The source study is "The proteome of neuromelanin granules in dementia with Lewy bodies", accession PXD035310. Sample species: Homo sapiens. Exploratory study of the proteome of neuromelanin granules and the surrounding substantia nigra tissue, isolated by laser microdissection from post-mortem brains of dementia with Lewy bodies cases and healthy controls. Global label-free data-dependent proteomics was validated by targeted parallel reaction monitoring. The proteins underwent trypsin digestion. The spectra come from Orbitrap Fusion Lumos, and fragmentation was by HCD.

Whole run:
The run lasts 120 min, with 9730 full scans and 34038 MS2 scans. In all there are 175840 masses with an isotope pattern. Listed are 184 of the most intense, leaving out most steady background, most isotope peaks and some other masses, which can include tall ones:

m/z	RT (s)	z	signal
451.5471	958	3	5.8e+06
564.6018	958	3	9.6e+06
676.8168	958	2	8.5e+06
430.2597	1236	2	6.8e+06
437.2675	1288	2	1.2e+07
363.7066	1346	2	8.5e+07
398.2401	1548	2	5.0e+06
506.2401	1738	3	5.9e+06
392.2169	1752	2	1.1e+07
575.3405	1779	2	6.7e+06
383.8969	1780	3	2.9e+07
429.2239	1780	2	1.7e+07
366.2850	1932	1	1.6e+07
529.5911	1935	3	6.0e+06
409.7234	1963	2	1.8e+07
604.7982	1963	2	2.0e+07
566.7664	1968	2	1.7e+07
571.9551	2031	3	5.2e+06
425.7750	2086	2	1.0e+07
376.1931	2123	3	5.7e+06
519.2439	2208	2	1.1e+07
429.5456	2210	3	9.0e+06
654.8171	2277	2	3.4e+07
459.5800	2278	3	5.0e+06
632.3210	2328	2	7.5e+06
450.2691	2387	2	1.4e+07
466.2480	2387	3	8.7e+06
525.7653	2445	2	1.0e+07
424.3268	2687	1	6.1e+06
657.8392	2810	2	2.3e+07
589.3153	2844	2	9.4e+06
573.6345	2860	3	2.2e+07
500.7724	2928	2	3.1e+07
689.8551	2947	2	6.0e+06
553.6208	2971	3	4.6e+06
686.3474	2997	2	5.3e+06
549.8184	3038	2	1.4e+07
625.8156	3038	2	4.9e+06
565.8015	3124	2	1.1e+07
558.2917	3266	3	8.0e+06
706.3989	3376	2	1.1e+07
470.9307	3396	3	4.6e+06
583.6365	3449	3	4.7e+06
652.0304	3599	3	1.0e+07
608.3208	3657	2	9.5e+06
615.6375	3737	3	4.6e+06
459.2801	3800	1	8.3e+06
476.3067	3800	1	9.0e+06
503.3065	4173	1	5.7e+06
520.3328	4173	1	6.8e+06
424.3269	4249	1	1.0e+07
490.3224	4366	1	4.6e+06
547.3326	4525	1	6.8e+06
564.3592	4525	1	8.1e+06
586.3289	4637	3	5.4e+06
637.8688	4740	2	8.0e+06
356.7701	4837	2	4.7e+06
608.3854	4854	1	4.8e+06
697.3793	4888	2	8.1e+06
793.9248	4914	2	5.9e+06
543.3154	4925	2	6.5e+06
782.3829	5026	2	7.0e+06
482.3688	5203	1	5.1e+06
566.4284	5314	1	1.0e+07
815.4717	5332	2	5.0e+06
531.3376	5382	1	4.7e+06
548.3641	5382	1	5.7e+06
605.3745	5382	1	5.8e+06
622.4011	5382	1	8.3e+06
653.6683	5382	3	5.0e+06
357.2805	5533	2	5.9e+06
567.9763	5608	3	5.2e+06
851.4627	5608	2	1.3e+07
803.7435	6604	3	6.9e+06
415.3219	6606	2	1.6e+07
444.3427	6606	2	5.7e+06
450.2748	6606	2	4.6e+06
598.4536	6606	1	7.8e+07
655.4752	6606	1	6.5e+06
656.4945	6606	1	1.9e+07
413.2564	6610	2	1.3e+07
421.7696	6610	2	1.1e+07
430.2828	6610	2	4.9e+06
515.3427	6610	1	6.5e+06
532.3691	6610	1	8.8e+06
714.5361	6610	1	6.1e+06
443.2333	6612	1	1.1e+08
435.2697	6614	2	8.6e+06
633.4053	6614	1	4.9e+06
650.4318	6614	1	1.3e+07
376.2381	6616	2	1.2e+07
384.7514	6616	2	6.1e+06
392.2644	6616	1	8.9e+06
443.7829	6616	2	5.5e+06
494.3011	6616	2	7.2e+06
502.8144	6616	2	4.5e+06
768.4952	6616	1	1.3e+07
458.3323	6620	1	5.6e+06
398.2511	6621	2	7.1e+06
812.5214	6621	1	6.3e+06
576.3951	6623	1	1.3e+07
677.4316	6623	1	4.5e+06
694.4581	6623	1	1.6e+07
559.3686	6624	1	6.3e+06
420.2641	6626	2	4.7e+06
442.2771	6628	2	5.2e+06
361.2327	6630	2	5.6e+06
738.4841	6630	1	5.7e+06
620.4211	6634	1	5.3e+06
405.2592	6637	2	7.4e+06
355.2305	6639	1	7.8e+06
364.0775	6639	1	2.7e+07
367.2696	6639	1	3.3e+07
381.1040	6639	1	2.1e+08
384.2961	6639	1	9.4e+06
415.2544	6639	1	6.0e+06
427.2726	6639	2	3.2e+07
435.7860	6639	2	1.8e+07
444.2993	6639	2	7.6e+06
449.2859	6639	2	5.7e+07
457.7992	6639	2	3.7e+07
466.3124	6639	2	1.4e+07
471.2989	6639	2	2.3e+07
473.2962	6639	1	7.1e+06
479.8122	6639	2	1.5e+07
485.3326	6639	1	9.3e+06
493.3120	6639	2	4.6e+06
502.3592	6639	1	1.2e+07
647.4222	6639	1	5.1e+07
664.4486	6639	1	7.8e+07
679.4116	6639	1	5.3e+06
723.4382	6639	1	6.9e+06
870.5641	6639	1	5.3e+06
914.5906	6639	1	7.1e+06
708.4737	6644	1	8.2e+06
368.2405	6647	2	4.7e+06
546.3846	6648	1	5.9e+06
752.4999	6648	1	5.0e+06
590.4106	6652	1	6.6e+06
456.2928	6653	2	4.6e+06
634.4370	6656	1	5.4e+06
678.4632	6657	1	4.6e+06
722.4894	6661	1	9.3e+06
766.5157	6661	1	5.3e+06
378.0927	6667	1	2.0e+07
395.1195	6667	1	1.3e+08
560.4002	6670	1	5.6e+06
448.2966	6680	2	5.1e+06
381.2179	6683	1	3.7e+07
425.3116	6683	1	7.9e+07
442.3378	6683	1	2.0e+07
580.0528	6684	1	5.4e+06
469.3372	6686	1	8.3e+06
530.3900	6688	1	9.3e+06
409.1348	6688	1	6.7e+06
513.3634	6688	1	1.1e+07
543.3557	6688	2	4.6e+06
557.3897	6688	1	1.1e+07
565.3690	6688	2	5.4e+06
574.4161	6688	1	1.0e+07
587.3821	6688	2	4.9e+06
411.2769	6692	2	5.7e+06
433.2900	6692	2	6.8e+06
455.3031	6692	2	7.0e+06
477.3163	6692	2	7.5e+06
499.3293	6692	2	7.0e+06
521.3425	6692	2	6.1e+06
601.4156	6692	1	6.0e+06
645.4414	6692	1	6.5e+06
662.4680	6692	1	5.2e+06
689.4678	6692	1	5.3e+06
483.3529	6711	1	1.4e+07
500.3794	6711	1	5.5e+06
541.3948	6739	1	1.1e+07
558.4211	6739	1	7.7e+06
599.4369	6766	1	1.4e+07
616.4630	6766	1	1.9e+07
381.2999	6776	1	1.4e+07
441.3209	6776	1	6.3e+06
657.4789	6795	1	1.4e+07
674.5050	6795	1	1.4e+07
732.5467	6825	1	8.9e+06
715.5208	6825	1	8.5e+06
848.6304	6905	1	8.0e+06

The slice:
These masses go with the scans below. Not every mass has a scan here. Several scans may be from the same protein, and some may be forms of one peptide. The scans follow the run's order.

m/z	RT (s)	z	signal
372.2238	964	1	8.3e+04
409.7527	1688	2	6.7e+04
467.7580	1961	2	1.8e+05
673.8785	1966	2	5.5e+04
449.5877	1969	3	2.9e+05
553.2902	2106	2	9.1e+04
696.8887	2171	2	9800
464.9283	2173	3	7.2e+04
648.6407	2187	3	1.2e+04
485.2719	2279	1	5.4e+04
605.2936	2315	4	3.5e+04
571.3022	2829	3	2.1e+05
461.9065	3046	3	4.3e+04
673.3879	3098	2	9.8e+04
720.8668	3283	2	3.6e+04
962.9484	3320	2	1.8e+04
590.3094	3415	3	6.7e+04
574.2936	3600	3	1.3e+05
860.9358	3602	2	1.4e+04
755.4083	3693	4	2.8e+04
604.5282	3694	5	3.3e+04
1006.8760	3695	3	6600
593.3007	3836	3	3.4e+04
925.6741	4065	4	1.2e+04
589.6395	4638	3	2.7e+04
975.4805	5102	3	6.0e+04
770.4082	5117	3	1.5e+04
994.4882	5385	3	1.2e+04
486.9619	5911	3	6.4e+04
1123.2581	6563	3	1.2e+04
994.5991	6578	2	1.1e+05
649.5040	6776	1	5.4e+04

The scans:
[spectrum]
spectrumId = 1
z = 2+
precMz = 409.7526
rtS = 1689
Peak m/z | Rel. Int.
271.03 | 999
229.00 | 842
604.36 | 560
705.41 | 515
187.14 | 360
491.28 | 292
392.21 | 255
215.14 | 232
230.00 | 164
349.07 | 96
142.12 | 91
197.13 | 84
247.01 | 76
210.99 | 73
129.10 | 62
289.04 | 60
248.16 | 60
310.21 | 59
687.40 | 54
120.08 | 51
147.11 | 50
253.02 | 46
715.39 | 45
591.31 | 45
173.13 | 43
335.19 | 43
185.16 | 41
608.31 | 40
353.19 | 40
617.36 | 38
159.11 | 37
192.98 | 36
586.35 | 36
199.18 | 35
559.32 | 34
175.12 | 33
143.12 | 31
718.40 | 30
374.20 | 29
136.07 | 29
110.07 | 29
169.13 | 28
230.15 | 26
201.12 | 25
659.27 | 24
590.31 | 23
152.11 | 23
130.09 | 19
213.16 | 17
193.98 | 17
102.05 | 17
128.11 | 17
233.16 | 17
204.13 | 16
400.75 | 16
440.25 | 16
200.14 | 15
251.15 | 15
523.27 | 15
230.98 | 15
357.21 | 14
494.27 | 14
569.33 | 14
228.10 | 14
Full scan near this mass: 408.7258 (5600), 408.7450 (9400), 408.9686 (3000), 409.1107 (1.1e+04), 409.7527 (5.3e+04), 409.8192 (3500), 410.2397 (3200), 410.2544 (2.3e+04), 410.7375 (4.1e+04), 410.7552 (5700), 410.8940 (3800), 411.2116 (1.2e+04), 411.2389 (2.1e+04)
Matched peaks: [(129.10, "y1-H2O+"), (130.09, "y1-NH3+"), (147.11, "y1+"), (185.16, "internal LV-CO"), (187.14, "a2+"), (197.13, "b2-H2O+"), (213.16, "internal LV"), (215.14, "b2+"), (230.15, "y2-H2O+"), (248.16, "y2+"), (310.21, "b3-H2O+"), (335.19, "y3+"), (357.21, "internal LVGS"), (374.20, "y4-H2O+"), (392.21, "y4+"), (400.75, "parent-H2O++"), (491.28, "y5+"), (586.35, "y6-H2O+"), (604.36, "y6+"), (687.40, "y7-H2O+"), (705.41, "y7+")]
Top candidate: ITLVGSTK
Est. probability: 99%

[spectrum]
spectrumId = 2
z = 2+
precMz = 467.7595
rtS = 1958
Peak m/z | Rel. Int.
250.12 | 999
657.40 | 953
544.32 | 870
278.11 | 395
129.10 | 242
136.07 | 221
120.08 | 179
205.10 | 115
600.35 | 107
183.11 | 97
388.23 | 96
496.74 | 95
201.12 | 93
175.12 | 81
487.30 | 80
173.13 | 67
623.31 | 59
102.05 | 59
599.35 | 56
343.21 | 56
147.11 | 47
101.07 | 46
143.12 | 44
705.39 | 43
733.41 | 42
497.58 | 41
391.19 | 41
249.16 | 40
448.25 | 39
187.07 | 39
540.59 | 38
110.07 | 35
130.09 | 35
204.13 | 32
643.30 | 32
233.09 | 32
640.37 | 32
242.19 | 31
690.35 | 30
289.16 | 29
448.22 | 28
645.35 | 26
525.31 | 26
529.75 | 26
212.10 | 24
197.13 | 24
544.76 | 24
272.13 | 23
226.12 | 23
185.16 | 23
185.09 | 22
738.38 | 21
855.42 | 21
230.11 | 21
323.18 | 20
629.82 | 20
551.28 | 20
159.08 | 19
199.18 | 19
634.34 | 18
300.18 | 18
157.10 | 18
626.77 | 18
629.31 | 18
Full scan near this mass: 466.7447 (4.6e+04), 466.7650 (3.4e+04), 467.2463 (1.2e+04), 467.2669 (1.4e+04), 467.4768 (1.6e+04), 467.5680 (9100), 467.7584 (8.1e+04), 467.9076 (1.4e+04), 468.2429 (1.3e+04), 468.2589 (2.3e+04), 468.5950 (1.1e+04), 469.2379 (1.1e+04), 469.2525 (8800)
Matched peaks: [(129.10, "internal GV-CO"), (136.07, "Y immonium"), (157.10, "internal GV"), (175.12, "y1+"), (250.12, "a2+"), (272.13, "y2-NH3+"), (278.11, "b2+"), (289.16, "y2+"), (388.23, "y3+"), (391.19, "b3+"), (448.22, "b4+"), (487.30, "y4+"), (544.32, "y5+"), (640.37, "y6-NH3+"), (657.40, "y6+")]
Top candidate: [Carbamidomethyl]-GYIGVVNR
Est. probability: 65%
Other contenders: other, probability 35%

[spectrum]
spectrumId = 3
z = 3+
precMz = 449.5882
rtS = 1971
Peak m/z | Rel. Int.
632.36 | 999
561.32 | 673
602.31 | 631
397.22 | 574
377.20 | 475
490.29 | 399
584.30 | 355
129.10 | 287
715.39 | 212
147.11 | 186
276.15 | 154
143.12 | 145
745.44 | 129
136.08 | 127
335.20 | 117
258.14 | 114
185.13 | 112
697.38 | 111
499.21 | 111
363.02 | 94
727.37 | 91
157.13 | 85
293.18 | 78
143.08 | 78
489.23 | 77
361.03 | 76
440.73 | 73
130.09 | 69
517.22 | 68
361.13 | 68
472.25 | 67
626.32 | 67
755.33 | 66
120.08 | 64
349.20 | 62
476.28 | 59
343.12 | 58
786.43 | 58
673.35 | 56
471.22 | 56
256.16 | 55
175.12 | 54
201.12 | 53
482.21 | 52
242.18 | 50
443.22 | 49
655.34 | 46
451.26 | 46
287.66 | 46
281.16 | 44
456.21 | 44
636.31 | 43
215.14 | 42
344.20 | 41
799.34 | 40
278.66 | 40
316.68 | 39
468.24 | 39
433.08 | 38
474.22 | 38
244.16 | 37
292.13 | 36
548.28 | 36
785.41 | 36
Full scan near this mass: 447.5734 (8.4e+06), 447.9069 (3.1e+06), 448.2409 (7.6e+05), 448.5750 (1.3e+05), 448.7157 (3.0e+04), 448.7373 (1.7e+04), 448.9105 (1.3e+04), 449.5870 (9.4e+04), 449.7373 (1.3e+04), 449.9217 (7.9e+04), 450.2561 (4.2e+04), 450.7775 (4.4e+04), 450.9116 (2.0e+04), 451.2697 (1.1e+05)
Matched peaks: [(129.10, "y1-H2O+"), (130.09, "y1-NH3+"), (143.08, "internal AA"), (147.11, "y1+"), (157.13, "internal IA-CO"), (185.13, "internal IA"), (215.14, "internal TI"), (242.18, "b2+"), (256.16, "internal IAA"), (258.14, "y2-H2O+"), (276.15, "y2+"), (281.16, "y5++"), (316.68, "y6++"), (349.20, "b7-H2O++"), (361.13, "internal SDGT"), (377.20, "y3+"), (490.29, "y4+"), (561.32, "y5+"), (584.30, "b6-H2O+"), (602.31, "b6+"), (632.36, "y6+"), (697.38, "b7-H2O+"), (715.39, "b7+"), (745.44, "y7+"), (786.43, "b8+")]
Top candidate: LKSDGTIAAITEK
Est. probability: 99%

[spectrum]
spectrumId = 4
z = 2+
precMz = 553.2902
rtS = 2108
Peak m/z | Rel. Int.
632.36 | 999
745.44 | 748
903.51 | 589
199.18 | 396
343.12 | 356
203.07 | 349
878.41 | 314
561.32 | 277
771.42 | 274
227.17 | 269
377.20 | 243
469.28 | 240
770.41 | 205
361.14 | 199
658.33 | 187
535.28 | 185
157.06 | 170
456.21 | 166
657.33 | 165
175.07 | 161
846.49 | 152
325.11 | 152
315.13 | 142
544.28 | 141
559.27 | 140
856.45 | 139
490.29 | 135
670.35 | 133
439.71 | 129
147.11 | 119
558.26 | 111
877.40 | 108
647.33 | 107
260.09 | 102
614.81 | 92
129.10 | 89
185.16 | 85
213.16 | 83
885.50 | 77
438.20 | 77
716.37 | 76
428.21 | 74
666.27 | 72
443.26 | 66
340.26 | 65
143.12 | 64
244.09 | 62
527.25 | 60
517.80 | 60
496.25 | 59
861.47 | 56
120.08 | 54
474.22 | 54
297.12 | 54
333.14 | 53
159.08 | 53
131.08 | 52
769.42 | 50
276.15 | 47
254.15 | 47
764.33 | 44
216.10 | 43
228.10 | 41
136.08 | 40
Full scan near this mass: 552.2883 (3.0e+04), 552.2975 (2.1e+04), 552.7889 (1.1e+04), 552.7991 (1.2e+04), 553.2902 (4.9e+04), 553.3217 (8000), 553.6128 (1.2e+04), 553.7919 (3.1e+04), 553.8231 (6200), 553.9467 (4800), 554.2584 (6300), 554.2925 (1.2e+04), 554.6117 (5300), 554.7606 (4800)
Relative to scan 3, this peptide measures about 241.18 Da lighter. Recurring here: scan 3's y1+, y2+, y3+, y4+, y5+, y6+ and y7+. Shifted by that mass: that scan's b6+ to 361.14 (b4+ here), b7+ to 474.22 (b5+ here).
Matched peaks: [(129.10, "y1-H2O+"), (131.08, "internal GT-CO"), (147.11, "y1+"), (159.08, "internal GT"), (175.07, "a2+"), (203.07, "b2+"), (260.09, "b3+"), (276.15, "y2+"), (333.14, "a4+"), (343.12, "b4-H2O+"), (361.14, "b4+"), (377.20, "y3+"), (443.26, "y9-H2O++"), (456.21, "b5-H2O+"), (474.22, "b5+"), (490.29, "y4+"), (527.25, "b6-H2O+"), (544.28, "parent-H2O++"), (561.32, "y5+"), (632.36, "y6+"), (745.44, "y7+"), (846.49, "y8+"), (885.50, "y9-H2O+"), (903.51, "y9+")]
Top candidate: SDGTIAAITEK
Est. probability: 99%

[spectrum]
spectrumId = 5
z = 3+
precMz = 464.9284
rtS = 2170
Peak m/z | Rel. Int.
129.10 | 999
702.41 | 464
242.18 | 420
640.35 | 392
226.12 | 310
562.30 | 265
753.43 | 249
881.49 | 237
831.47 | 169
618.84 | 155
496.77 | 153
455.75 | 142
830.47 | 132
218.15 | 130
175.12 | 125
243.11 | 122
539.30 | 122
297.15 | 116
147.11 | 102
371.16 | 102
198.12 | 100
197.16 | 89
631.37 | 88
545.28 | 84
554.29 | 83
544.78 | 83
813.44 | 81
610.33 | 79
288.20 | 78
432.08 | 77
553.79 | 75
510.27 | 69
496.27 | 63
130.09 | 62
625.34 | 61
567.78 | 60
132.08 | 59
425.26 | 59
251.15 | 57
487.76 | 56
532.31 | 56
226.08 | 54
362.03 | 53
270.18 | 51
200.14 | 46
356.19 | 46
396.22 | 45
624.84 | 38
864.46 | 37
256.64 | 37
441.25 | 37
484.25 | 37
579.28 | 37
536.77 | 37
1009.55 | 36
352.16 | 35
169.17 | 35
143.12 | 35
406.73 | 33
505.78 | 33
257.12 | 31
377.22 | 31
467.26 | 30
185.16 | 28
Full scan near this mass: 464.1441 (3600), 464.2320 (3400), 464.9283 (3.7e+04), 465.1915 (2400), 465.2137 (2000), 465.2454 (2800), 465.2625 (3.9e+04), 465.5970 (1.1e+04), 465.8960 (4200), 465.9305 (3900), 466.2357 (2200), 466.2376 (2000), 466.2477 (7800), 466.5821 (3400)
Matched peaks: [(129.10, "a1+"), (175.12, "y1+"), (242.18, "a2+"), (243.11, "internal NQ"), (251.15, "internal HI"), (257.12, "internal QQ"), (270.18, "b2+"), (288.20, "y2+"), (356.19, "internal LNQ"), (371.16, "internal NQQ"), (377.22, "y6++"), (425.26, "y3+"), (441.25, "y7++"), (484.25, "internal LNQQ"), (496.27, "y8-H2O++"), (496.77, "y8-NH3++"), (539.30, "y4+"), (553.79, "y9-NH3++"), (554.29, "y9-NH3++ iso1"), (562.30, "y9++"), (610.33, "y10-NH3++"), (618.84, "y10++"), (864.46, "y7-NH3+"), (881.49, "y7+"), (1009.55, "y8+")]
Top candidate: [Carbamidomethyl]-VLNQQLTNHIR
Est. probability: 85%
Other contenders: other, probability 15%

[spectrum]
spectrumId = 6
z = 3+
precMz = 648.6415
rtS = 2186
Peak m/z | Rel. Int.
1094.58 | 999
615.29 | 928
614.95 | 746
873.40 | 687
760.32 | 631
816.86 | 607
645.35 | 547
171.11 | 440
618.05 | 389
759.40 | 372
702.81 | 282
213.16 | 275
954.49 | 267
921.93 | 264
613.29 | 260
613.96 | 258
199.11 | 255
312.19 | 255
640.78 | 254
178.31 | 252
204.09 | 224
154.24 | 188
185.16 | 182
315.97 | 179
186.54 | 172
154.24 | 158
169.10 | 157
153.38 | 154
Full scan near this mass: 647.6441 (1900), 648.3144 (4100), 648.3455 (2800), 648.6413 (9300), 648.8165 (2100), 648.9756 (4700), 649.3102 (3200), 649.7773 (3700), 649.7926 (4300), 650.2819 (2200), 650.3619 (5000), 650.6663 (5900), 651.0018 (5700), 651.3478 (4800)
Matched peaks: [(171.11, "a2+"), (199.11, "b2+"), (312.19, "b3+"), (614.95, "y16+++"), (615.29, "y16+++ iso1"), (645.35, "y6+"), (702.81, "y12++"), (759.40, "y7+"), (760.32, "y13++"), (816.86, "y14++"), (873.40, "y15++"), (921.93, "y16++")]
Top candidate: TPLLDEEEEENPDKASK
Est. probability: 90%

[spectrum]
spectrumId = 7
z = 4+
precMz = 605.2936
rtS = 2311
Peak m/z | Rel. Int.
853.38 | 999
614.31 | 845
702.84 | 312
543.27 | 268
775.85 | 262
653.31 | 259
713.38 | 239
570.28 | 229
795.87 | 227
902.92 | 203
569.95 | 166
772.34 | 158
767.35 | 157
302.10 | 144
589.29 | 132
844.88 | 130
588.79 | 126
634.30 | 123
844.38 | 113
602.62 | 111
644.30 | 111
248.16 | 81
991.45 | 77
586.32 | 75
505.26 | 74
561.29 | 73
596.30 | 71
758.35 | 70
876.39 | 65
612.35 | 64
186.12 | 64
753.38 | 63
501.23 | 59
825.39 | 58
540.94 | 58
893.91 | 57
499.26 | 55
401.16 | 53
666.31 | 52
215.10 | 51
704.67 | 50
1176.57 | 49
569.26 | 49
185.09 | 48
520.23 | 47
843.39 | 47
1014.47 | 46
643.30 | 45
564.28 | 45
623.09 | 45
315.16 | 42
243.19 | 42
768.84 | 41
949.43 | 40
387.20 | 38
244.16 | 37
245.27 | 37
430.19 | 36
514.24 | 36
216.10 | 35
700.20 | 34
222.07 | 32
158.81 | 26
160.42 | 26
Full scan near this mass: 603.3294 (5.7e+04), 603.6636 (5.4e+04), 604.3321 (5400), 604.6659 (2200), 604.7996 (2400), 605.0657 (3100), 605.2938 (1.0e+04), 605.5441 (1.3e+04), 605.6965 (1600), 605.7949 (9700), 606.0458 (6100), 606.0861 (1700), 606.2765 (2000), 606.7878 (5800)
Matched peaks: [(215.10, "b2+"), (216.10, "internal GTG"), (315.16, "y5-H2O++"), (430.19, "b5+"), (501.23, "b6+"), (586.32, "a7+"), (596.30, "b7-H2O+"), (614.31, "b7+"), (634.30, "b19+++"), (758.35, "b16++"), (795.87, "y14++"), (893.91, "y16-H2O++"), (902.92, "y16++"), (1014.47, "y19-H2O++")]
Top candidate: VDGTGALDVSPHATGHQQEEELK
Est. probability: 80%
Other contenders: VDGTGALVDSPHATGHQQEEELK, probability 5%
The peaks leave doubt about the order of one residue pair.

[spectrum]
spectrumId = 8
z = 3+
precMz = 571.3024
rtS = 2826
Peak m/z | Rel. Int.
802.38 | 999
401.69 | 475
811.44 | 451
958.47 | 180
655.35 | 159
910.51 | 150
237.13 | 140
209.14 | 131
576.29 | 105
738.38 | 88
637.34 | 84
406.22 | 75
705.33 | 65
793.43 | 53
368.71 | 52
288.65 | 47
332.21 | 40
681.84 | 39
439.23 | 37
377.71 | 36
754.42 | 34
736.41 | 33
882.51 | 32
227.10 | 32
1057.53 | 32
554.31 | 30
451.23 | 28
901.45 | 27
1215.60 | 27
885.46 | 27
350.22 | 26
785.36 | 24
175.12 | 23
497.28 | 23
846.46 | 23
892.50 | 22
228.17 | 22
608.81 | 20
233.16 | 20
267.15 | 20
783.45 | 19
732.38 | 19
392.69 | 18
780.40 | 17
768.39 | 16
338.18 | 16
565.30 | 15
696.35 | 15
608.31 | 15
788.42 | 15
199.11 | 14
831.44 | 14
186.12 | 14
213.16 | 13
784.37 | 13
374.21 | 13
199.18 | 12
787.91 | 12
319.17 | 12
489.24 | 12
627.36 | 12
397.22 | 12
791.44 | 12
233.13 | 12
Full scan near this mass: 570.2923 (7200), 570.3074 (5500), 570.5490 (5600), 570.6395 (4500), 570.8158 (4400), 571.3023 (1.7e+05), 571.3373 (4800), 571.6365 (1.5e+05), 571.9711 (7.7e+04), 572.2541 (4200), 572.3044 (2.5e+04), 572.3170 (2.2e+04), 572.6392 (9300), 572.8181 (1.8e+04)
Matched peaks: [(175.12, "y1+"), (199.11, "internal PE-CO"), (209.14, "a2+"), (213.16, "internal VL"), (227.10, "internal PE"), (237.13, "b2+"), (288.65, "y4++"), (319.17, "b6-H2O++"), (332.21, "b3-H2O+"), (338.18, "y2+"), (350.22, "b3+"), (368.71, "b7-H2O++"), (377.71, "b7++"), (392.69, "y6-H2O++"), (397.22, "b8-H2O++"), (401.69, "y6++"), (406.22, "b8++"), (439.23, "y3+"), (451.23, "y7++"), (497.28, "b4+"), (554.31, "b5+"), (565.30, "parent-H2O+++"), (576.29, "y4+"), (608.31, "y11++"), (608.81, "y11++ iso1"), (627.36, "a6+"), (655.35, "b6+"), (681.84, "y12++"), (705.33, "y5+"), (736.41, "b7-H2O+"), (738.38, "y13++"), (754.42, "b7+"), (783.45, "a8+"), (784.37, "y6-H2O+"), (785.36, "y6-NH3+"), (787.91, "y14++"), (788.42, "y14++ iso1"), (793.43, "b8-H2O+"), (802.38, "y6+"), (811.44, "b8+"), (882.51, "a9+"), (892.50, "b9-H2O+"), (901.45, "y7+"), (910.51, "b9+"), (958.47, "y8+"), (1057.53, "y9+"), (1215.60, "y11+")]
Top candidate: HVLFGTVGVPEHTYR
Est. probability: 99%

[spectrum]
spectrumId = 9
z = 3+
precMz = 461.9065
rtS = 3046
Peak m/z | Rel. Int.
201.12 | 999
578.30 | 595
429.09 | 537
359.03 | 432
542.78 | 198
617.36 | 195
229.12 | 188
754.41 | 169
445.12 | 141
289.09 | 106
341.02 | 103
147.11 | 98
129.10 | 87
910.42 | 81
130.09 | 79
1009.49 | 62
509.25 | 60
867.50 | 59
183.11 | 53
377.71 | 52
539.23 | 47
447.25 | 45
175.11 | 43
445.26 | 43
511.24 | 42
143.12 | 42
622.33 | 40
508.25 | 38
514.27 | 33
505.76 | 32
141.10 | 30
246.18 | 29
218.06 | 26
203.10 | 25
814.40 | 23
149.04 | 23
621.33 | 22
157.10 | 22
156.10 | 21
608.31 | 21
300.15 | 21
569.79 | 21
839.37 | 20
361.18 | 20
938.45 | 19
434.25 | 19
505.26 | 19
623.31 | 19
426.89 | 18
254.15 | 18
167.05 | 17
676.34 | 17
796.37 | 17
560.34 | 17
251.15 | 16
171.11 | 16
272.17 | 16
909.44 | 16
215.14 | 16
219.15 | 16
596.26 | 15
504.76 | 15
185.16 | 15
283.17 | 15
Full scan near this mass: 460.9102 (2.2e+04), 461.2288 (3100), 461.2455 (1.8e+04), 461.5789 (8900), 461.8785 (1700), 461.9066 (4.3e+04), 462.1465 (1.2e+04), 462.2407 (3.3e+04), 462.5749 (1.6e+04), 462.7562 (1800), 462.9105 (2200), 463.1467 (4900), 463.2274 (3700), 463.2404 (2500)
Matched peaks: [(129.10, "y1-H2O+"), (130.09, "y1-NH3+"), (143.12, "internal GL-CO"), (147.11, "y1+"), (171.11, "internal GL"), (201.12, "a2+"), (218.06, "internal GC[Carbamidomethyl]"), (229.12, "b2+"), (246.18, "y2+"), (251.15, "internal IH"), (289.09, "internal AGC[Carbamidomethyl]"), (300.15, "b3+"), (377.71, "y7++"), (434.25, "y8++"), (447.25, "y4+"), (505.26, "y9-H2O++"), (505.76, "y9-NH3++"), (514.27, "y9++"), (542.78, "y10++"), (560.34, "y5+"), (578.30, "y11++"), (617.36, "y6+"), (754.41, "y7+"), (867.50, "y8+")]
Top candidate: DLAGC[Carbamidomethyl]IHGLSNVK
Est. probability: 99%

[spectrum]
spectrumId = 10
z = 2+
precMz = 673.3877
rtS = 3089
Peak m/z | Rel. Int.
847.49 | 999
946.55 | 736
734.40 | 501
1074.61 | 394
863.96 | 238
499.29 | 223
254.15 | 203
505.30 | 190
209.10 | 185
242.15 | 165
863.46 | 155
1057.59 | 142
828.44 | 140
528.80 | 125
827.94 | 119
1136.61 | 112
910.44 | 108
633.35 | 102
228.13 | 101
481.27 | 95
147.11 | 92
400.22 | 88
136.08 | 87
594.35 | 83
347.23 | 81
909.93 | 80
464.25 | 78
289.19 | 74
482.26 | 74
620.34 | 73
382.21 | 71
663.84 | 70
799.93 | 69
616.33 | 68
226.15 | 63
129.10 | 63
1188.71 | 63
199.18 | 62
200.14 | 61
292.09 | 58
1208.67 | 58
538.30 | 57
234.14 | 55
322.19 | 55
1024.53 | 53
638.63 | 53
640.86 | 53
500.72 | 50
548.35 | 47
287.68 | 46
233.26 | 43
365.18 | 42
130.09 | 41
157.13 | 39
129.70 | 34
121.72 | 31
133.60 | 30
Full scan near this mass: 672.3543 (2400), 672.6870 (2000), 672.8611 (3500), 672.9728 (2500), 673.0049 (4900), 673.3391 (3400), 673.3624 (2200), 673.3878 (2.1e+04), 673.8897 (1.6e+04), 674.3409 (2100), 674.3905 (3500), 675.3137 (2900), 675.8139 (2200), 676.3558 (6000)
Matched peaks: [(129.10, "y1-H2O+"), (130.09, "y1-NH3+"), (147.11, "y1+"), (200.14, "internal QV-CO"), (228.13, "internal QV"), (242.15, "internal IQ"), (254.15, "b3-H2O+"), (347.23, "y3+"), (382.21, "b4-H2O+"), (400.22, "b4+"), (481.27, "b5-H2O+"), (482.26, "b5-NH3+"), (499.29, "b5+"), (505.30, "y5+"), (528.80, "y10-H2O++"), (594.35, "y11++"), (616.33, "y6-NH3+"), (633.35, "y6+"), (734.40, "y7+"), (847.49, "y8+"), (946.55, "y9+"), (1057.59, "y10-NH3+"), (1074.61, "y10+")]
Top candidate: GTIQVITQGTSLK
Est. probability: 99%

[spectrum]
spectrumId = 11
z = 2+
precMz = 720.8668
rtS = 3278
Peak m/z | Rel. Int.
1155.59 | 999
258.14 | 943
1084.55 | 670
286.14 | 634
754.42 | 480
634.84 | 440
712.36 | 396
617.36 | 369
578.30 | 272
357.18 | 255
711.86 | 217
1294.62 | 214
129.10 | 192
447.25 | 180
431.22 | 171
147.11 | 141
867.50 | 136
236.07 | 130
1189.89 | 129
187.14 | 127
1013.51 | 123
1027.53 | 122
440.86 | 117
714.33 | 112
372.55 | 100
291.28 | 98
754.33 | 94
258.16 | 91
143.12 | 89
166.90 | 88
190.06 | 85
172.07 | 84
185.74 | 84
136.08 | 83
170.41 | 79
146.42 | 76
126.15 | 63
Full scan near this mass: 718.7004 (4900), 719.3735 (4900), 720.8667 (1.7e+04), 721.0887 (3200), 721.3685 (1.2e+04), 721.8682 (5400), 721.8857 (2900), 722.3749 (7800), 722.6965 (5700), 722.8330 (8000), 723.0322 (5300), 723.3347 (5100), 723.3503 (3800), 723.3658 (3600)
Compared with scan 9, the neutral mass is about 57.02 Da heavier. Recurring here: scan 9's y1+, y4+, y6+, y7+, y8+ and y11++. Shifted by that mass: scan 9's b2+ to 286.14, b3+ to 357.18.
Matched peaks: [(129.10, "y1-H2O+"), (147.11, "y1+"), (258.14, "a2+"), (286.14, "b2+"), (357.18, "b3+"), (447.25, "y4+"), (578.30, "y11++"), (617.36, "y6+"), (634.84, "y12++"), (711.86, "parent-H2O++"), (712.36, "parent-NH3++"), (754.42, "y7+"), (867.50, "y8+"), (1027.53, "y9+"), (1084.55, "y10+"), (1155.59, "y11+"), (1294.62, "b12+")]
Top candidate: D[Carbamidomethyl]LAGC[Carbamidomethyl]IHGLSNVK
Est. probability: 55%
Other contenders: [Carbamidomethyl]-DLAGC[Carbamidomethyl]IHGLSNVK, probability 35%
Too few site-determining ions to place the modification firmly.

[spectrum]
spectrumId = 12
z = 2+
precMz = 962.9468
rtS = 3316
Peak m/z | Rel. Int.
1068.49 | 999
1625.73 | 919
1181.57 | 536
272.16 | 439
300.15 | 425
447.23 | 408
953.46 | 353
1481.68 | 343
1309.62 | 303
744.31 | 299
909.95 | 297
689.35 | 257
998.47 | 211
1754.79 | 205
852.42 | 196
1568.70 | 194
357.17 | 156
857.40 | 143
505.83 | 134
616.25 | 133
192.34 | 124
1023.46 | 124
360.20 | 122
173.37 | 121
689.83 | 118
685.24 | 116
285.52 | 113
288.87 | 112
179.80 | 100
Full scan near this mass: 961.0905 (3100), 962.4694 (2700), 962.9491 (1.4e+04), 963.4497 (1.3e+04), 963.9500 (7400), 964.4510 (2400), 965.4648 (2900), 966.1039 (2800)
Matched peaks: [(272.16, "a2+"), (300.15, "b2+"), (357.17, "b3+"), (360.20, "y4+"), (447.23, "y5+"), (616.25, "b6+"), (689.35, "y7+"), (744.31, "b7+"), (852.42, "y8+"), (857.40, "b8+"), (953.46, "y9+"), (1068.49, "y10+"), (1181.57, "y11+"), (1309.62, "y12+"), (1481.68, "y14+"), (1568.70, "y15+"), (1625.73, "y16+")]
Top candidate: [Carbamidomethyl]-IEGSGDQIDTYELSGGAR
Est. probability: 60%
Other contenders: IE[Carbamidomethyl]GSGDQIDTYELSGGAR, probability 10%; other, probability 30%
Too few site-determining ions to place the modification firmly.

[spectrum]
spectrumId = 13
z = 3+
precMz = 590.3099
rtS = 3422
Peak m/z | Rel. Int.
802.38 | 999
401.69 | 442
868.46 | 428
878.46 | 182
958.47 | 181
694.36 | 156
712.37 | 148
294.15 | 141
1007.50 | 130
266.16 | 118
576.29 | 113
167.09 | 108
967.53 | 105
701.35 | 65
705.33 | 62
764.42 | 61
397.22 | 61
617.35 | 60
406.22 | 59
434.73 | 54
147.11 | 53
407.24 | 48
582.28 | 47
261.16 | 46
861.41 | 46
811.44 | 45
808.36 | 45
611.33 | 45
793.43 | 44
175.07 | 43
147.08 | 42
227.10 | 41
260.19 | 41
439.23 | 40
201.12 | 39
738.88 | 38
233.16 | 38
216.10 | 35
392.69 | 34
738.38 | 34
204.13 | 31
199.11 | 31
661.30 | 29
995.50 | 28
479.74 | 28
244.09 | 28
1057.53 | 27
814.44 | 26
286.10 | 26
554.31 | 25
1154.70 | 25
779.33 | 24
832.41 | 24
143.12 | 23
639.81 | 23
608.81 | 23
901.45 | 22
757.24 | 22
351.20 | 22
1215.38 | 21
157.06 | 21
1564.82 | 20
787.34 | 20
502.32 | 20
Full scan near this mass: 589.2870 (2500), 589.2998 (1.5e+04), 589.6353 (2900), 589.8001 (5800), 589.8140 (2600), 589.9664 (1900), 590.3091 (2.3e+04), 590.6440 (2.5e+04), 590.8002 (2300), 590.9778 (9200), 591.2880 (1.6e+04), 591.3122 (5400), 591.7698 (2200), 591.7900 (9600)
Matched peaks: [(167.09, "a1+"), (199.11, "internal PE-CO"), (201.12, "internal TV"), (227.10, "internal PE"), (233.16, "internal LF-CO"), (261.16, "internal LF"), (266.16, "a2+"), (294.15, "b2+"), (392.69, "y6-H2O++"), (397.22, "b7-H2O++"), (401.69, "y6++"), (406.22, "b7++"), (407.24, "b3+"), (434.73, "b8++"), (439.23, "y3+"), (479.74, "y8++"), (554.31, "b4+"), (576.29, "y4+"), (611.33, "b5+"), (694.36, "b6-H2O+"), (705.33, "y5+"), (712.37, "b6+"), (738.38, "y13++"), (738.88, "y13++ iso1"), (793.43, "b7-H2O+"), (802.38, "y6+"), (811.44, "b7+"), (868.46, "b8+"), (901.45, "y7+"), (958.47, "y8+"), (967.53, "b9+"), (1057.53, "y9+")]
Top candidate: H[Carbamidomethyl]VLFGTVGVPEHTYR
Est. probability: 40%
Other contenders: [Carbamidomethyl]-HVLFGTVGVPEHTYR, probability 30%; other, probability 30%
Too few site-determining ions to place the modification firmly.

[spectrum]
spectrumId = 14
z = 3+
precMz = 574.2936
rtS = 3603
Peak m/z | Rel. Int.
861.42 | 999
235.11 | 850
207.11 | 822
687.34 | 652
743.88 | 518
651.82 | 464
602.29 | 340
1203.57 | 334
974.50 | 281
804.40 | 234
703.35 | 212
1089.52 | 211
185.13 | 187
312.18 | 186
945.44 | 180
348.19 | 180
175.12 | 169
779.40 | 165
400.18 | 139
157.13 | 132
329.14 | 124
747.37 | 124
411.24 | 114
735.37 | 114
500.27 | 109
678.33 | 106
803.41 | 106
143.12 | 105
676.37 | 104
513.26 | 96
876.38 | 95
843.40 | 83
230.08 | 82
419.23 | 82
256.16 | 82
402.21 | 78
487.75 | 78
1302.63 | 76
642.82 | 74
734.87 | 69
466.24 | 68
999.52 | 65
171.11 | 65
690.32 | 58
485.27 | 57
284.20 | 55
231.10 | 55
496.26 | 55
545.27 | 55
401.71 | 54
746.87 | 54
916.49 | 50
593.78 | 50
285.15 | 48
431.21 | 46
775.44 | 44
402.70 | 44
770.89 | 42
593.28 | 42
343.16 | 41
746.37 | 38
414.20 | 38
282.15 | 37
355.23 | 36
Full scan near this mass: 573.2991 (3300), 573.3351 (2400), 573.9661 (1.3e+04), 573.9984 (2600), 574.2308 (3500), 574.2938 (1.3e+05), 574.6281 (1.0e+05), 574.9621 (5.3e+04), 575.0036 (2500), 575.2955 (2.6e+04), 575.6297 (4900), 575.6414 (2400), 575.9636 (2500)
Matched peaks: [(143.12, "internal AV-CO"), (157.13, "internal AI-CO"), (171.11, "internal AV"), (175.12, "y1+"), (185.13, "internal AI"), (207.11, "a2+"), (230.08, "internal ND"), (231.10, "internal TE"), (235.11, "b2+"), (256.16, "internal AIA"), (284.20, "internal IAV"), (285.15, "internal AVN"), (312.18, "y2+"), (329.14, "internal VND"), (343.16, "internal NDL"), (348.19, "b3+"), (355.23, "internal AIAV"), (400.18, "internal AVND"), (402.70, "y6++"), (411.24, "y3+"), (419.23, "b4+"), (431.21, "y7++"), (487.75, "y8++"), (496.26, "y13+++"), (545.27, "y9++"), (593.28, "y10-H2O++"), (593.78, "y10-NH3++"), (602.29, "y10++"), (642.82, "y11-H2O++"), (651.82, "y11++"), (678.33, "y12-H2O++"), (687.34, "y12++"), (703.35, "y5+"), (734.87, "y13-H2O++"), (735.37, "y13-NH3++"), (743.88, "y13++"), (747.37, "b7+"), (770.89, "y14-NH3++"), (779.40, "y14++"), (804.40, "y6+"), (843.40, "y7-H2O+"), (861.42, "y7+"), (974.50, "y8+"), (1089.52, "y9+"), (1203.57, "y10+"), (1302.63, "y11+")]
Top candidate: YAIAVNDLGTEYVHR
Est. probability: 99%

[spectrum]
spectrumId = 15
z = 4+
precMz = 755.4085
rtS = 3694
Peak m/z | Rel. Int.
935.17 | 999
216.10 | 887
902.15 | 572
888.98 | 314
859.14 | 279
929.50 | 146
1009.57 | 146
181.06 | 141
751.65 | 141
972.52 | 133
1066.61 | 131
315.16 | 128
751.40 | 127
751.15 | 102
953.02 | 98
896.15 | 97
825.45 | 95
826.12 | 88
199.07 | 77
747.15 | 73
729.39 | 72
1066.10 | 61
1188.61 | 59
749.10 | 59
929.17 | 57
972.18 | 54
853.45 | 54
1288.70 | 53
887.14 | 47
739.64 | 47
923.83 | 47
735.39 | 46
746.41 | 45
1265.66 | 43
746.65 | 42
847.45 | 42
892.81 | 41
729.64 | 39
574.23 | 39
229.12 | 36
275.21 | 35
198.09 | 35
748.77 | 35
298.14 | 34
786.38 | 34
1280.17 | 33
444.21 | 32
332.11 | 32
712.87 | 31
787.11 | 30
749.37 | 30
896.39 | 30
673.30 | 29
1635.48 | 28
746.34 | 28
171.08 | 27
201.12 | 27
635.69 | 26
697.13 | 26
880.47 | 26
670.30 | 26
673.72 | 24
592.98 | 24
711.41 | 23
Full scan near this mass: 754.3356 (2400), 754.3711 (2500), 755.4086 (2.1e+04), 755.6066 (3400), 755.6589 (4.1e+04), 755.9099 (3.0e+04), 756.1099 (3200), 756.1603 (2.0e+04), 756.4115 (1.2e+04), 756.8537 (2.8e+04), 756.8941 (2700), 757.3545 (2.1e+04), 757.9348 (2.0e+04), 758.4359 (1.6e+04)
Matched peaks: [(198.09, "b2-H2O+"), (199.07, "b2-NH3+"), (201.12, "internal VE-CO"), (216.10, "b2+"), (229.12, "internal VE"), (275.21, "y2+"), (298.14, "b3-NH3+"), (315.16, "b3+"), (332.11, "internal TDD"), (444.21, "b4+"), (592.98, "y16+++"), (635.69, "y17+++"), (712.87, "y12++"), (746.41, "y6+"), (748.77, "y20+++"), (749.10, "y20+++ iso1"), (751.15, "parent-NH3++++"), (751.40, "parent-NH3++++ iso1"), (751.65, "parent-NH3++++ iso2"), (787.11, "y21+++"), (825.45, "y22+++"), (859.14, "y23+++"), (880.47, "y16-NH3++"), (888.98, "y16++"), (902.15, "y24+++"), (935.17, "y25+++"), (953.02, "y17++"), (1009.57, "y18++"), (1066.10, "y19++"), (1066.61, "y19++ iso1"), (1188.61, "y10+")]
Top candidate: SQVETDDLILKPGVVHVIDVDRGEEKK
Est. probability: 99%

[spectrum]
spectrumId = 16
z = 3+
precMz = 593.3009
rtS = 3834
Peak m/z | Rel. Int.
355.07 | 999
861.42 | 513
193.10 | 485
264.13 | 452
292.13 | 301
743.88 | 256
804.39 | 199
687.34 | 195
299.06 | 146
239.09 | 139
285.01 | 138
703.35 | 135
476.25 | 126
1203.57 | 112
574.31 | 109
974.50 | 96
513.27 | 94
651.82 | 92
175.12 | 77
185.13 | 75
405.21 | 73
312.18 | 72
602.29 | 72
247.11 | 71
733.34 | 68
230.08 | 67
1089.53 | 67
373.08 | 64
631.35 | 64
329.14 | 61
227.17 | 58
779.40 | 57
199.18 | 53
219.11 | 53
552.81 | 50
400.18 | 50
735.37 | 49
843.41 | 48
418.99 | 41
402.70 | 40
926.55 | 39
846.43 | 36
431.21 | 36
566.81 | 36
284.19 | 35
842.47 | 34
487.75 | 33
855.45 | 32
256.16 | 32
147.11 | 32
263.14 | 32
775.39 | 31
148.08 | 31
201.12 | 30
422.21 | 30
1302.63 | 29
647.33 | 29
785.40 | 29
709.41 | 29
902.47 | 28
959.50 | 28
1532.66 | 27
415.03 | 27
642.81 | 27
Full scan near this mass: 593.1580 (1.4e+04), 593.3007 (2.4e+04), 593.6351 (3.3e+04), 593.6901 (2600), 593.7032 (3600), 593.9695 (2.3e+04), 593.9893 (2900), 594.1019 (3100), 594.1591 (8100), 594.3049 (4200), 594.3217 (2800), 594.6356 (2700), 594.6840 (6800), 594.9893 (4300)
Relative to scan 14, the neutral mass is about 57.02 Da heavier. The peaks in common include scan 14's y9+, y10+, y10++, y11+, y11++, y12++, y13++ and y14++. Shifted by that mass: that scan's b2+ to 292.13, b3+ to 405.21, b4+ to 476.25, b7+ to 804.39.
Matched peaks: [(175.12, "y1+"), (185.13, "internal AI"), (193.10, "a1+"), (230.08, "internal ND"), (256.16, "internal AIA"), (263.14, "internal YV"), (264.13, "a2+"), (284.19, "internal IAV"), (292.13, "b2+"), (312.18, "y2+"), (329.14, "internal VND"), (400.18, "internal AVND"), (402.70, "y6++"), (405.21, "b3+"), (422.21, "y7-H2O++"), (431.21, "y7++"), (476.25, "b4+"), (487.75, "y8++"), (574.31, "y4+"), (602.29, "y10++"), (642.81, "y11-H2O++"), (651.82, "y11++"), (687.34, "y12++"), (703.35, "y5+"), (735.37, "y13-NH3++"), (743.88, "y13++"), (779.40, "y14++"), (804.39, "b7+"), (843.41, "y7-H2O+"), (861.42, "y7+"), (974.50, "b9+"), (1089.53, "y9+"), (1203.57, "y10+"), (1302.63, "y11+")]
Top candidate: [Carbamidomethyl]-YAIAVNDLGTEYVHR
Est. probability: 85%
Other contenders: other, probability 15%

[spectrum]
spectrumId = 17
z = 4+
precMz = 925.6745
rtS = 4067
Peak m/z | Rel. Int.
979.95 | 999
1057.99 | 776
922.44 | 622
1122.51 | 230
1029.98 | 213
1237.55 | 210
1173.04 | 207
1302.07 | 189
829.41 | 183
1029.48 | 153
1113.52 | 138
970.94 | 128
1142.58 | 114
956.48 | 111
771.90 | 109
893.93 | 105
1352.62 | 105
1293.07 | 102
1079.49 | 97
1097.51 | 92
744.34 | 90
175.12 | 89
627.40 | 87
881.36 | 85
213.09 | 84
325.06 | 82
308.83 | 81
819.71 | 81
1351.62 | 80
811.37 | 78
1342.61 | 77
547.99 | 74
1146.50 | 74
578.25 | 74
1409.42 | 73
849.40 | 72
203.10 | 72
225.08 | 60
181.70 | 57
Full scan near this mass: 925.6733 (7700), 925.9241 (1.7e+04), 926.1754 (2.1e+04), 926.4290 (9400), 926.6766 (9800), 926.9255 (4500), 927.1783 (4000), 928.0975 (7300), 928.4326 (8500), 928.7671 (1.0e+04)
Matched peaks: [(175.12, "y1+"), (771.90, "y15++"), (829.41, "y16++"), (881.36, "b10-H2O+"), (893.93, "y17++"), (922.44, "y18++"), (956.48, "y9+"), (970.94, "y19-H2O++"), (979.95, "y19++"), (1029.48, "y20++"), (1029.98, "y20++ iso1"), (1057.99, "y21++"), (1079.49, "b12-H2O+"), (1097.51, "b12+"), (1113.52, "y22-H2O++"), (1122.51, "y22++"), (1142.58, "y11+"), (1173.04, "y23++"), (1237.55, "y24++"), (1293.07, "y25-H2O++"), (1302.07, "y25++"), (1342.61, "y26-H2O++"), (1351.62, "y26++")]
Top candidate: SSSSASSFASVVEETEGVDGEDTGLESVSSSGTPHKR
Est. probability: 90%

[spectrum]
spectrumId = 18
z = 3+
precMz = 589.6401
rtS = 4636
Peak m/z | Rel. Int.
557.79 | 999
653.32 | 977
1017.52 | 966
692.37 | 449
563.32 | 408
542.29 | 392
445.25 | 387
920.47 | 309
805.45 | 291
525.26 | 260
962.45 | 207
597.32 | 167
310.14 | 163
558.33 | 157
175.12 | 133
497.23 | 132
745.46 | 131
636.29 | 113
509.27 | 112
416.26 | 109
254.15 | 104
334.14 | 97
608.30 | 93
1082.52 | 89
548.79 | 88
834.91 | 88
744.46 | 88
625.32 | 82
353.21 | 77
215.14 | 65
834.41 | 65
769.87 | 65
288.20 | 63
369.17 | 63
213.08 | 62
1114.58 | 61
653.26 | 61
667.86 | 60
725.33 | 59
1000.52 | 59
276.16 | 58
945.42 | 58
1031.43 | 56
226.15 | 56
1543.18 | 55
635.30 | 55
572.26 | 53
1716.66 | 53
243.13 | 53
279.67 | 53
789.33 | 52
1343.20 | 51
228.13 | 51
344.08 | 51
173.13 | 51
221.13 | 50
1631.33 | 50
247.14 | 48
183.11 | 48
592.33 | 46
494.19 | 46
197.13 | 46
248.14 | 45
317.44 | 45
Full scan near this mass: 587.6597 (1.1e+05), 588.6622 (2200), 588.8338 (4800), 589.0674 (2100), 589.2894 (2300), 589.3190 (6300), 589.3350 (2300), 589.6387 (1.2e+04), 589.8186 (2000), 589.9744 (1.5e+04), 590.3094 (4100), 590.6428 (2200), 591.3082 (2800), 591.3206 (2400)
Matched peaks: [(175.12, "y1+"), (197.13, "b2+"), (213.08, "internal PD"), (215.14, "internal IE-CO"), (243.13, "internal IE"), (254.15, "internal PVG"), (288.20, "y2+"), (310.14, "internal PPD"), (353.21, "b4+"), (416.26, "y3+"), (509.27, "y8++"), (525.26, "b5+"), (548.79, "y9-H2O++"), (557.79, "y9++"), (563.32, "y4+"), (625.32, "a6+"), (635.30, "b6-H2O+"), (636.29, "b6-NH3+"), (653.32, "b6+"), (692.37, "y5+"), (805.45, "y6+"), (834.41, "y14++"), (834.91, "y14++ iso1"), (920.47, "y7+"), (945.42, "b9-NH3+"), (962.45, "b9+"), (1017.52, "y8+"), (1114.58, "y9+")]
Top candidate: VPVGD[Carbamidomethyl]QPPDIEFQIR
Est. probability: 40%
Other contenders: [Carbamidomethyl]-VPVGDQPPDIEFQIR, probability 30%; other, probability 30%
Too few site-determining ions to place the modification firmly.

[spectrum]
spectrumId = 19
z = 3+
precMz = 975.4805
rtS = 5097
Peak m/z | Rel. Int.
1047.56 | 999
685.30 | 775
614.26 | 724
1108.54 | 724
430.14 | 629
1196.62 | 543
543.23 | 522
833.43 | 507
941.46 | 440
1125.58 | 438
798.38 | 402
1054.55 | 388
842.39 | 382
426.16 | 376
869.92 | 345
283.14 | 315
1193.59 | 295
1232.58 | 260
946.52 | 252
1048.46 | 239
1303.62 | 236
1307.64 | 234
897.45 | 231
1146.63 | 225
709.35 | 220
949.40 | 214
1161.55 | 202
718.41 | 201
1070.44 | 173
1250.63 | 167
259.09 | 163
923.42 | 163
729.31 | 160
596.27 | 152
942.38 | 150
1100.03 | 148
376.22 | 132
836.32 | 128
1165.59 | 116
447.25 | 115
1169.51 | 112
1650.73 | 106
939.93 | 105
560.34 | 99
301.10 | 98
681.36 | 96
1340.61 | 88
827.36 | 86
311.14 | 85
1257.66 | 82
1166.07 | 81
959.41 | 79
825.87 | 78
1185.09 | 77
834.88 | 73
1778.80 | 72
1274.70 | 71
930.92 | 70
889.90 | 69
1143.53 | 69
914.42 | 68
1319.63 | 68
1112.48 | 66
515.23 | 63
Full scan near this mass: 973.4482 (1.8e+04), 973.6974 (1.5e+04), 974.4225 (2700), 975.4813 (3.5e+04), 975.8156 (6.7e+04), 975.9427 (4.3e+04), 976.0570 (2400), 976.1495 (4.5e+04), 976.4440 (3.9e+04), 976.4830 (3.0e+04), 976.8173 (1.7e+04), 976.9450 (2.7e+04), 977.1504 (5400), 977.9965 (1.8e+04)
Matched peaks: [(283.14, "a2+"), (311.14, "b2+"), (376.22, "y3+"), (426.16, "b3+"), (447.25, "y4+"), (560.34, "y5+"), (596.27, "b5+"), (681.36, "a6+"), (709.35, "b6+"), (718.41, "y7+"), (825.87, "b14++"), (833.43, "y8+"), (889.90, "b15++"), (930.92, "b16-NH3++"), (946.52, "y9+"), (1047.56, "y10+"), (1100.03, "y20-NH3++"), (1108.54, "y20++"), (1146.63, "y11+"), (1185.09, "y22-NH3++"), (1193.59, "y22++"), (1257.66, "y12-NH3+"), (1307.64, "y24++"), (1319.63, "b11+"), (1650.73, "b14+"), (1778.80, "b15+")]
Top candidate: YFDLGLPNRDQTDDQVTIDSALATQK
Est. probability: 99%

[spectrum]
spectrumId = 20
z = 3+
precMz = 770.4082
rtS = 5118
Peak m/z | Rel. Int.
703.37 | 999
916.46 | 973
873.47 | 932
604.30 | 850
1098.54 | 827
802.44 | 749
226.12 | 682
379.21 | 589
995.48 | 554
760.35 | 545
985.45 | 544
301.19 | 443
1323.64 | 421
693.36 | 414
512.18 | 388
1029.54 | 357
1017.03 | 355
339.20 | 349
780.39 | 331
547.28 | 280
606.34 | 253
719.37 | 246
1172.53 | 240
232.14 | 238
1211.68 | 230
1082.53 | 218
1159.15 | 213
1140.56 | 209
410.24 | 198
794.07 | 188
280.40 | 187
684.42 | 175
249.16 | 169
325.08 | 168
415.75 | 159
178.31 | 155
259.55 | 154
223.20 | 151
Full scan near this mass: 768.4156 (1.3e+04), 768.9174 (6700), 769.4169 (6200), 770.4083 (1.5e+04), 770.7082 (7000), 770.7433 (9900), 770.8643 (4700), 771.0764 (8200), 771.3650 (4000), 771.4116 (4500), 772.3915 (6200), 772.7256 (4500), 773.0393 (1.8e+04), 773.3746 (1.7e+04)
Matched peaks: [(226.12, "internal PQ"), (339.20, "internal LPQ"), (410.24, "internal PQIA"), (547.28, "y6+"), (604.30, "y7+"), (606.34, "y13++"), (703.37, "y8+"), (802.44, "y9+"), (873.47, "y10+"), (985.45, "b10+"), (1098.54, "b11+"), (1211.68, "y13+"), (1323.64, "b13+")]
Top candidate: SAIGQNADLDLPQIAVVGGQSAGK
Est. probability: 90%

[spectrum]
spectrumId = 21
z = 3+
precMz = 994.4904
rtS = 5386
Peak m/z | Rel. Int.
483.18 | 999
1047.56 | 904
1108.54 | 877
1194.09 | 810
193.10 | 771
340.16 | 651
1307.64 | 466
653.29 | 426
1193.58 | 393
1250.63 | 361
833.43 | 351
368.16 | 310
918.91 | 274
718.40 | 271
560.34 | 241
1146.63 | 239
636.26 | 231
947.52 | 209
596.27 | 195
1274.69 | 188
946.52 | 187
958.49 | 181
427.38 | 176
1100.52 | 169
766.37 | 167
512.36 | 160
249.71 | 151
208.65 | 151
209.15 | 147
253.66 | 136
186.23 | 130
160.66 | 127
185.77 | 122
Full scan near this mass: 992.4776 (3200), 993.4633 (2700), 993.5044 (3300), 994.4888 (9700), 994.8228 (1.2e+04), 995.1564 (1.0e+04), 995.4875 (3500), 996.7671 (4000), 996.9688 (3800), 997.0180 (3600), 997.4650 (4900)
Matched peaks: [(193.10, "a1+"), (340.16, "a2+"), (368.16, "b2+"), (483.18, "b3+"), (560.34, "y5+"), (596.27, "b4+"), (653.29, "b5+"), (718.40, "y7+"), (766.37, "b6+"), (833.43, "y8+"), (946.52, "y9+"), (1047.56, "y10+"), (1108.54, "y20++"), (1146.63, "y11+"), (1193.58, "y22++"), (1194.09, "y22++ iso1"), (1274.69, "y12+"), (1307.64, "y24++")]
Top candidate: [Carbamidomethyl]-YFDLGLPNRDQTDDQVTIDSALATQK
Est. probability: 35%
Other contenders: other, probability 65%

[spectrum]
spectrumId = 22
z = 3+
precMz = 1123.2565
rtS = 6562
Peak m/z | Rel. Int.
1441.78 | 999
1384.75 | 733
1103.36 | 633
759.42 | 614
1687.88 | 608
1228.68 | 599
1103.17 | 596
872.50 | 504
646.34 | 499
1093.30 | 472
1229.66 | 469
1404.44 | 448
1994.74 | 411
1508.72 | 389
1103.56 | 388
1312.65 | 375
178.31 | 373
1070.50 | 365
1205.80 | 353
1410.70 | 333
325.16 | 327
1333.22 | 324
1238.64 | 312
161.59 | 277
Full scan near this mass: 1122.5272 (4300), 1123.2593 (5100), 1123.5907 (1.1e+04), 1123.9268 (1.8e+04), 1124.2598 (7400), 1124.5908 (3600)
Matched peaks: [(646.34, "y5+"), (759.42, "y6+"), (872.50, "y7+"), (1070.50, "b9+"), (1228.68, "y10+"), (1384.75, "y12+"), (1410.70, "b12+"), (1441.78, "y13+")]
Top candidate: IFHLQAAC[Carbamidomethyl]EIQVSALSSAGGVENLILLEQEK
Est. probability: 90%

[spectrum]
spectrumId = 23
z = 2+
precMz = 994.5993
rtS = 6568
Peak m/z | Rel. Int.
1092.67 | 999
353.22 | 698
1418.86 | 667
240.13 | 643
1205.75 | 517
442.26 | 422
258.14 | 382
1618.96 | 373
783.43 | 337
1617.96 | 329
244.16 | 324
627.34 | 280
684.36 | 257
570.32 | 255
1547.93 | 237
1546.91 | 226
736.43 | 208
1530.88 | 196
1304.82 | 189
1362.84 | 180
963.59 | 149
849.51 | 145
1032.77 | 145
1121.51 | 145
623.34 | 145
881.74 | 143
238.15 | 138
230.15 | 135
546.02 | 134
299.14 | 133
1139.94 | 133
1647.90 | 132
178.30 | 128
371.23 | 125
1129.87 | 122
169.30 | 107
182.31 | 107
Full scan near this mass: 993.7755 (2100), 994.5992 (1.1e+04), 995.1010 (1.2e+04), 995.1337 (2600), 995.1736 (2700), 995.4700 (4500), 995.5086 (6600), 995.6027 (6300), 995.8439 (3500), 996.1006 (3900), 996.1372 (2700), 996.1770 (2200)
Matched peaks: [(230.15, "a2+"), (240.13, "b2-H2O+"), (244.16, "y2+"), (258.14, "b2+"), (353.22, "b3-H2O+"), (371.23, "b3+"), (442.26, "b4+"), (570.32, "b5+"), (623.34, "internal PNIQAV"), (627.34, "b6+"), (684.36, "b7+"), (783.43, "b8+"), (1092.67, "y10+"), (1205.75, "y11+"), (1304.82, "y12+"), (1418.86, "y14+"), (1546.91, "y15+"), (1617.96, "y16+"), (1618.96, "y16+ iso1")]
Top candidate: [Carbamidomethyl]-VTIAQGGVLPNIQAVLLPK
Est. probability: 75%
Other contenders: other, probability 25%

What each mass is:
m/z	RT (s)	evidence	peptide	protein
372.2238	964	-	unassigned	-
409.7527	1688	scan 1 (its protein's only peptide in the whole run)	ITLVGSTK	SCN4B (rests on one peptide)
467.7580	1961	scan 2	[Carbamidomethyl]-GYIGVVNR (uncertain)	DNM1 (or a close relative), if the peptide is right
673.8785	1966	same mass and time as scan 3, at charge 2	LKSDGTIAAITEK	SLC6A11
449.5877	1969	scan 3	LKSDGTIAAITEK	SLC6A11
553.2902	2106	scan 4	SDGTIAAITEK	SLC6A11
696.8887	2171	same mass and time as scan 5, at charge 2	[Carbamidomethyl]-VLNQQLTNHIR	DNM1 (or a close relative)
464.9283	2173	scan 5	[Carbamidomethyl]-VLNQQLTNHIR	DNM1 (or a close relative)
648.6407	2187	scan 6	TPLLDEEEEENPDKASK	ATP2B4
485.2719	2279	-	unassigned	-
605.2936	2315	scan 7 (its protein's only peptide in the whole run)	VDGTGALDVSPHATGHQQEEELK (uncertain)	BNIP5, if the peptide is right (rests on one peptide)
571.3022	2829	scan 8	HVLFGTVGVPEHTYR	THY1
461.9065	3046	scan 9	DLAGC[Carbamidomethyl]IHGLSNVK	IDH2
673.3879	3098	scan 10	GTIQVITQGTSLK	PHGDH
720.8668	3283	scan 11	D[Carbamidomethyl]LAGC[Carbamidomethyl]IHGLSNVK (site uncertain)	IDH2
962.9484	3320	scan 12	[Carbamidomethyl]-IEGSGDQIDTYELSGGAR (uncertain)	DNM1, if the peptide is right
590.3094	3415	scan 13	H[Carbamidomethyl]VLFGTVGVPEHTYR (only a guess)	THY1, if the peptide is right
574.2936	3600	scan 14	YAIAVNDLGTEYVHR	GLS
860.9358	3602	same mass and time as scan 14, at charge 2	YAIAVNDLGTEYVHR	GLS
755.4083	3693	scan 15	SQVETDDLILKPGVVHVIDVDRGEEKK	AQP4
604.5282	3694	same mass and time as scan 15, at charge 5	SQVETDDLILKPGVVHVIDVDRGEEKK	AQP4
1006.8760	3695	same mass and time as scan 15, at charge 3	SQVETDDLILKPGVVHVIDVDRGEEKK	AQP4
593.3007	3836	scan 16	[Carbamidomethyl]-YAIAVNDLGTEYVHR	GLS
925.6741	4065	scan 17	SSSSASSFASVVEETEGVDGEDTGLESVSSSGTPHKR	RAP1GAP
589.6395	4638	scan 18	VPVGD[Carbamidomethyl]QPPDIEFQIR (only a guess)	DNM1, if the peptide is right
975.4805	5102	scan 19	YFDLGLPNRDQTDDQVTIDSALATQK	IDH2
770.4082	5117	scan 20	SAIGQNADLDLPQIAVVGGQSAGK	DNM1
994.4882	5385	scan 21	[Carbamidomethyl]-YFDLGLPNRDQTDDQVTIDSALATQK (only a guess)	IDH2, if the peptide is right
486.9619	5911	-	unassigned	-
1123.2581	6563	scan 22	IFHLQAAC[Carbamidomethyl]EIQVSALSSAGGVENLILLEQEK	ADD2
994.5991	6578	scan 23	[Carbamidomethyl]-VTIAQGGVLPNIQAVLLPK (uncertain)	H2AC4 (or a close relative), if the peptide is right
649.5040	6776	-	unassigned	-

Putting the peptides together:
- Scans 3 and 4: 2 peptides of Sodium- and chloride-dependent GABA transporter 3 (SLC6A11, P48066). These scans cover residues 616-628 of its 632 residues.
- Scans 5 and 20: 2 peptides of Dynamin-1 (DNM1, Q05193). These scans cover residues 21-44 and 280-290 of its 864 residues. 1 of the peptides could also come from a close relative. Scans 2, 12 and 18 may belong here too.
- Scans 9, 11 and 19: 2 peptides of Isocitrate dehydrogenase [NADP], mitochondrial (IDH2, P48735). These scans cover residues 81-106 and 414-426 of its 452 residues. Scan 21 may belong here too.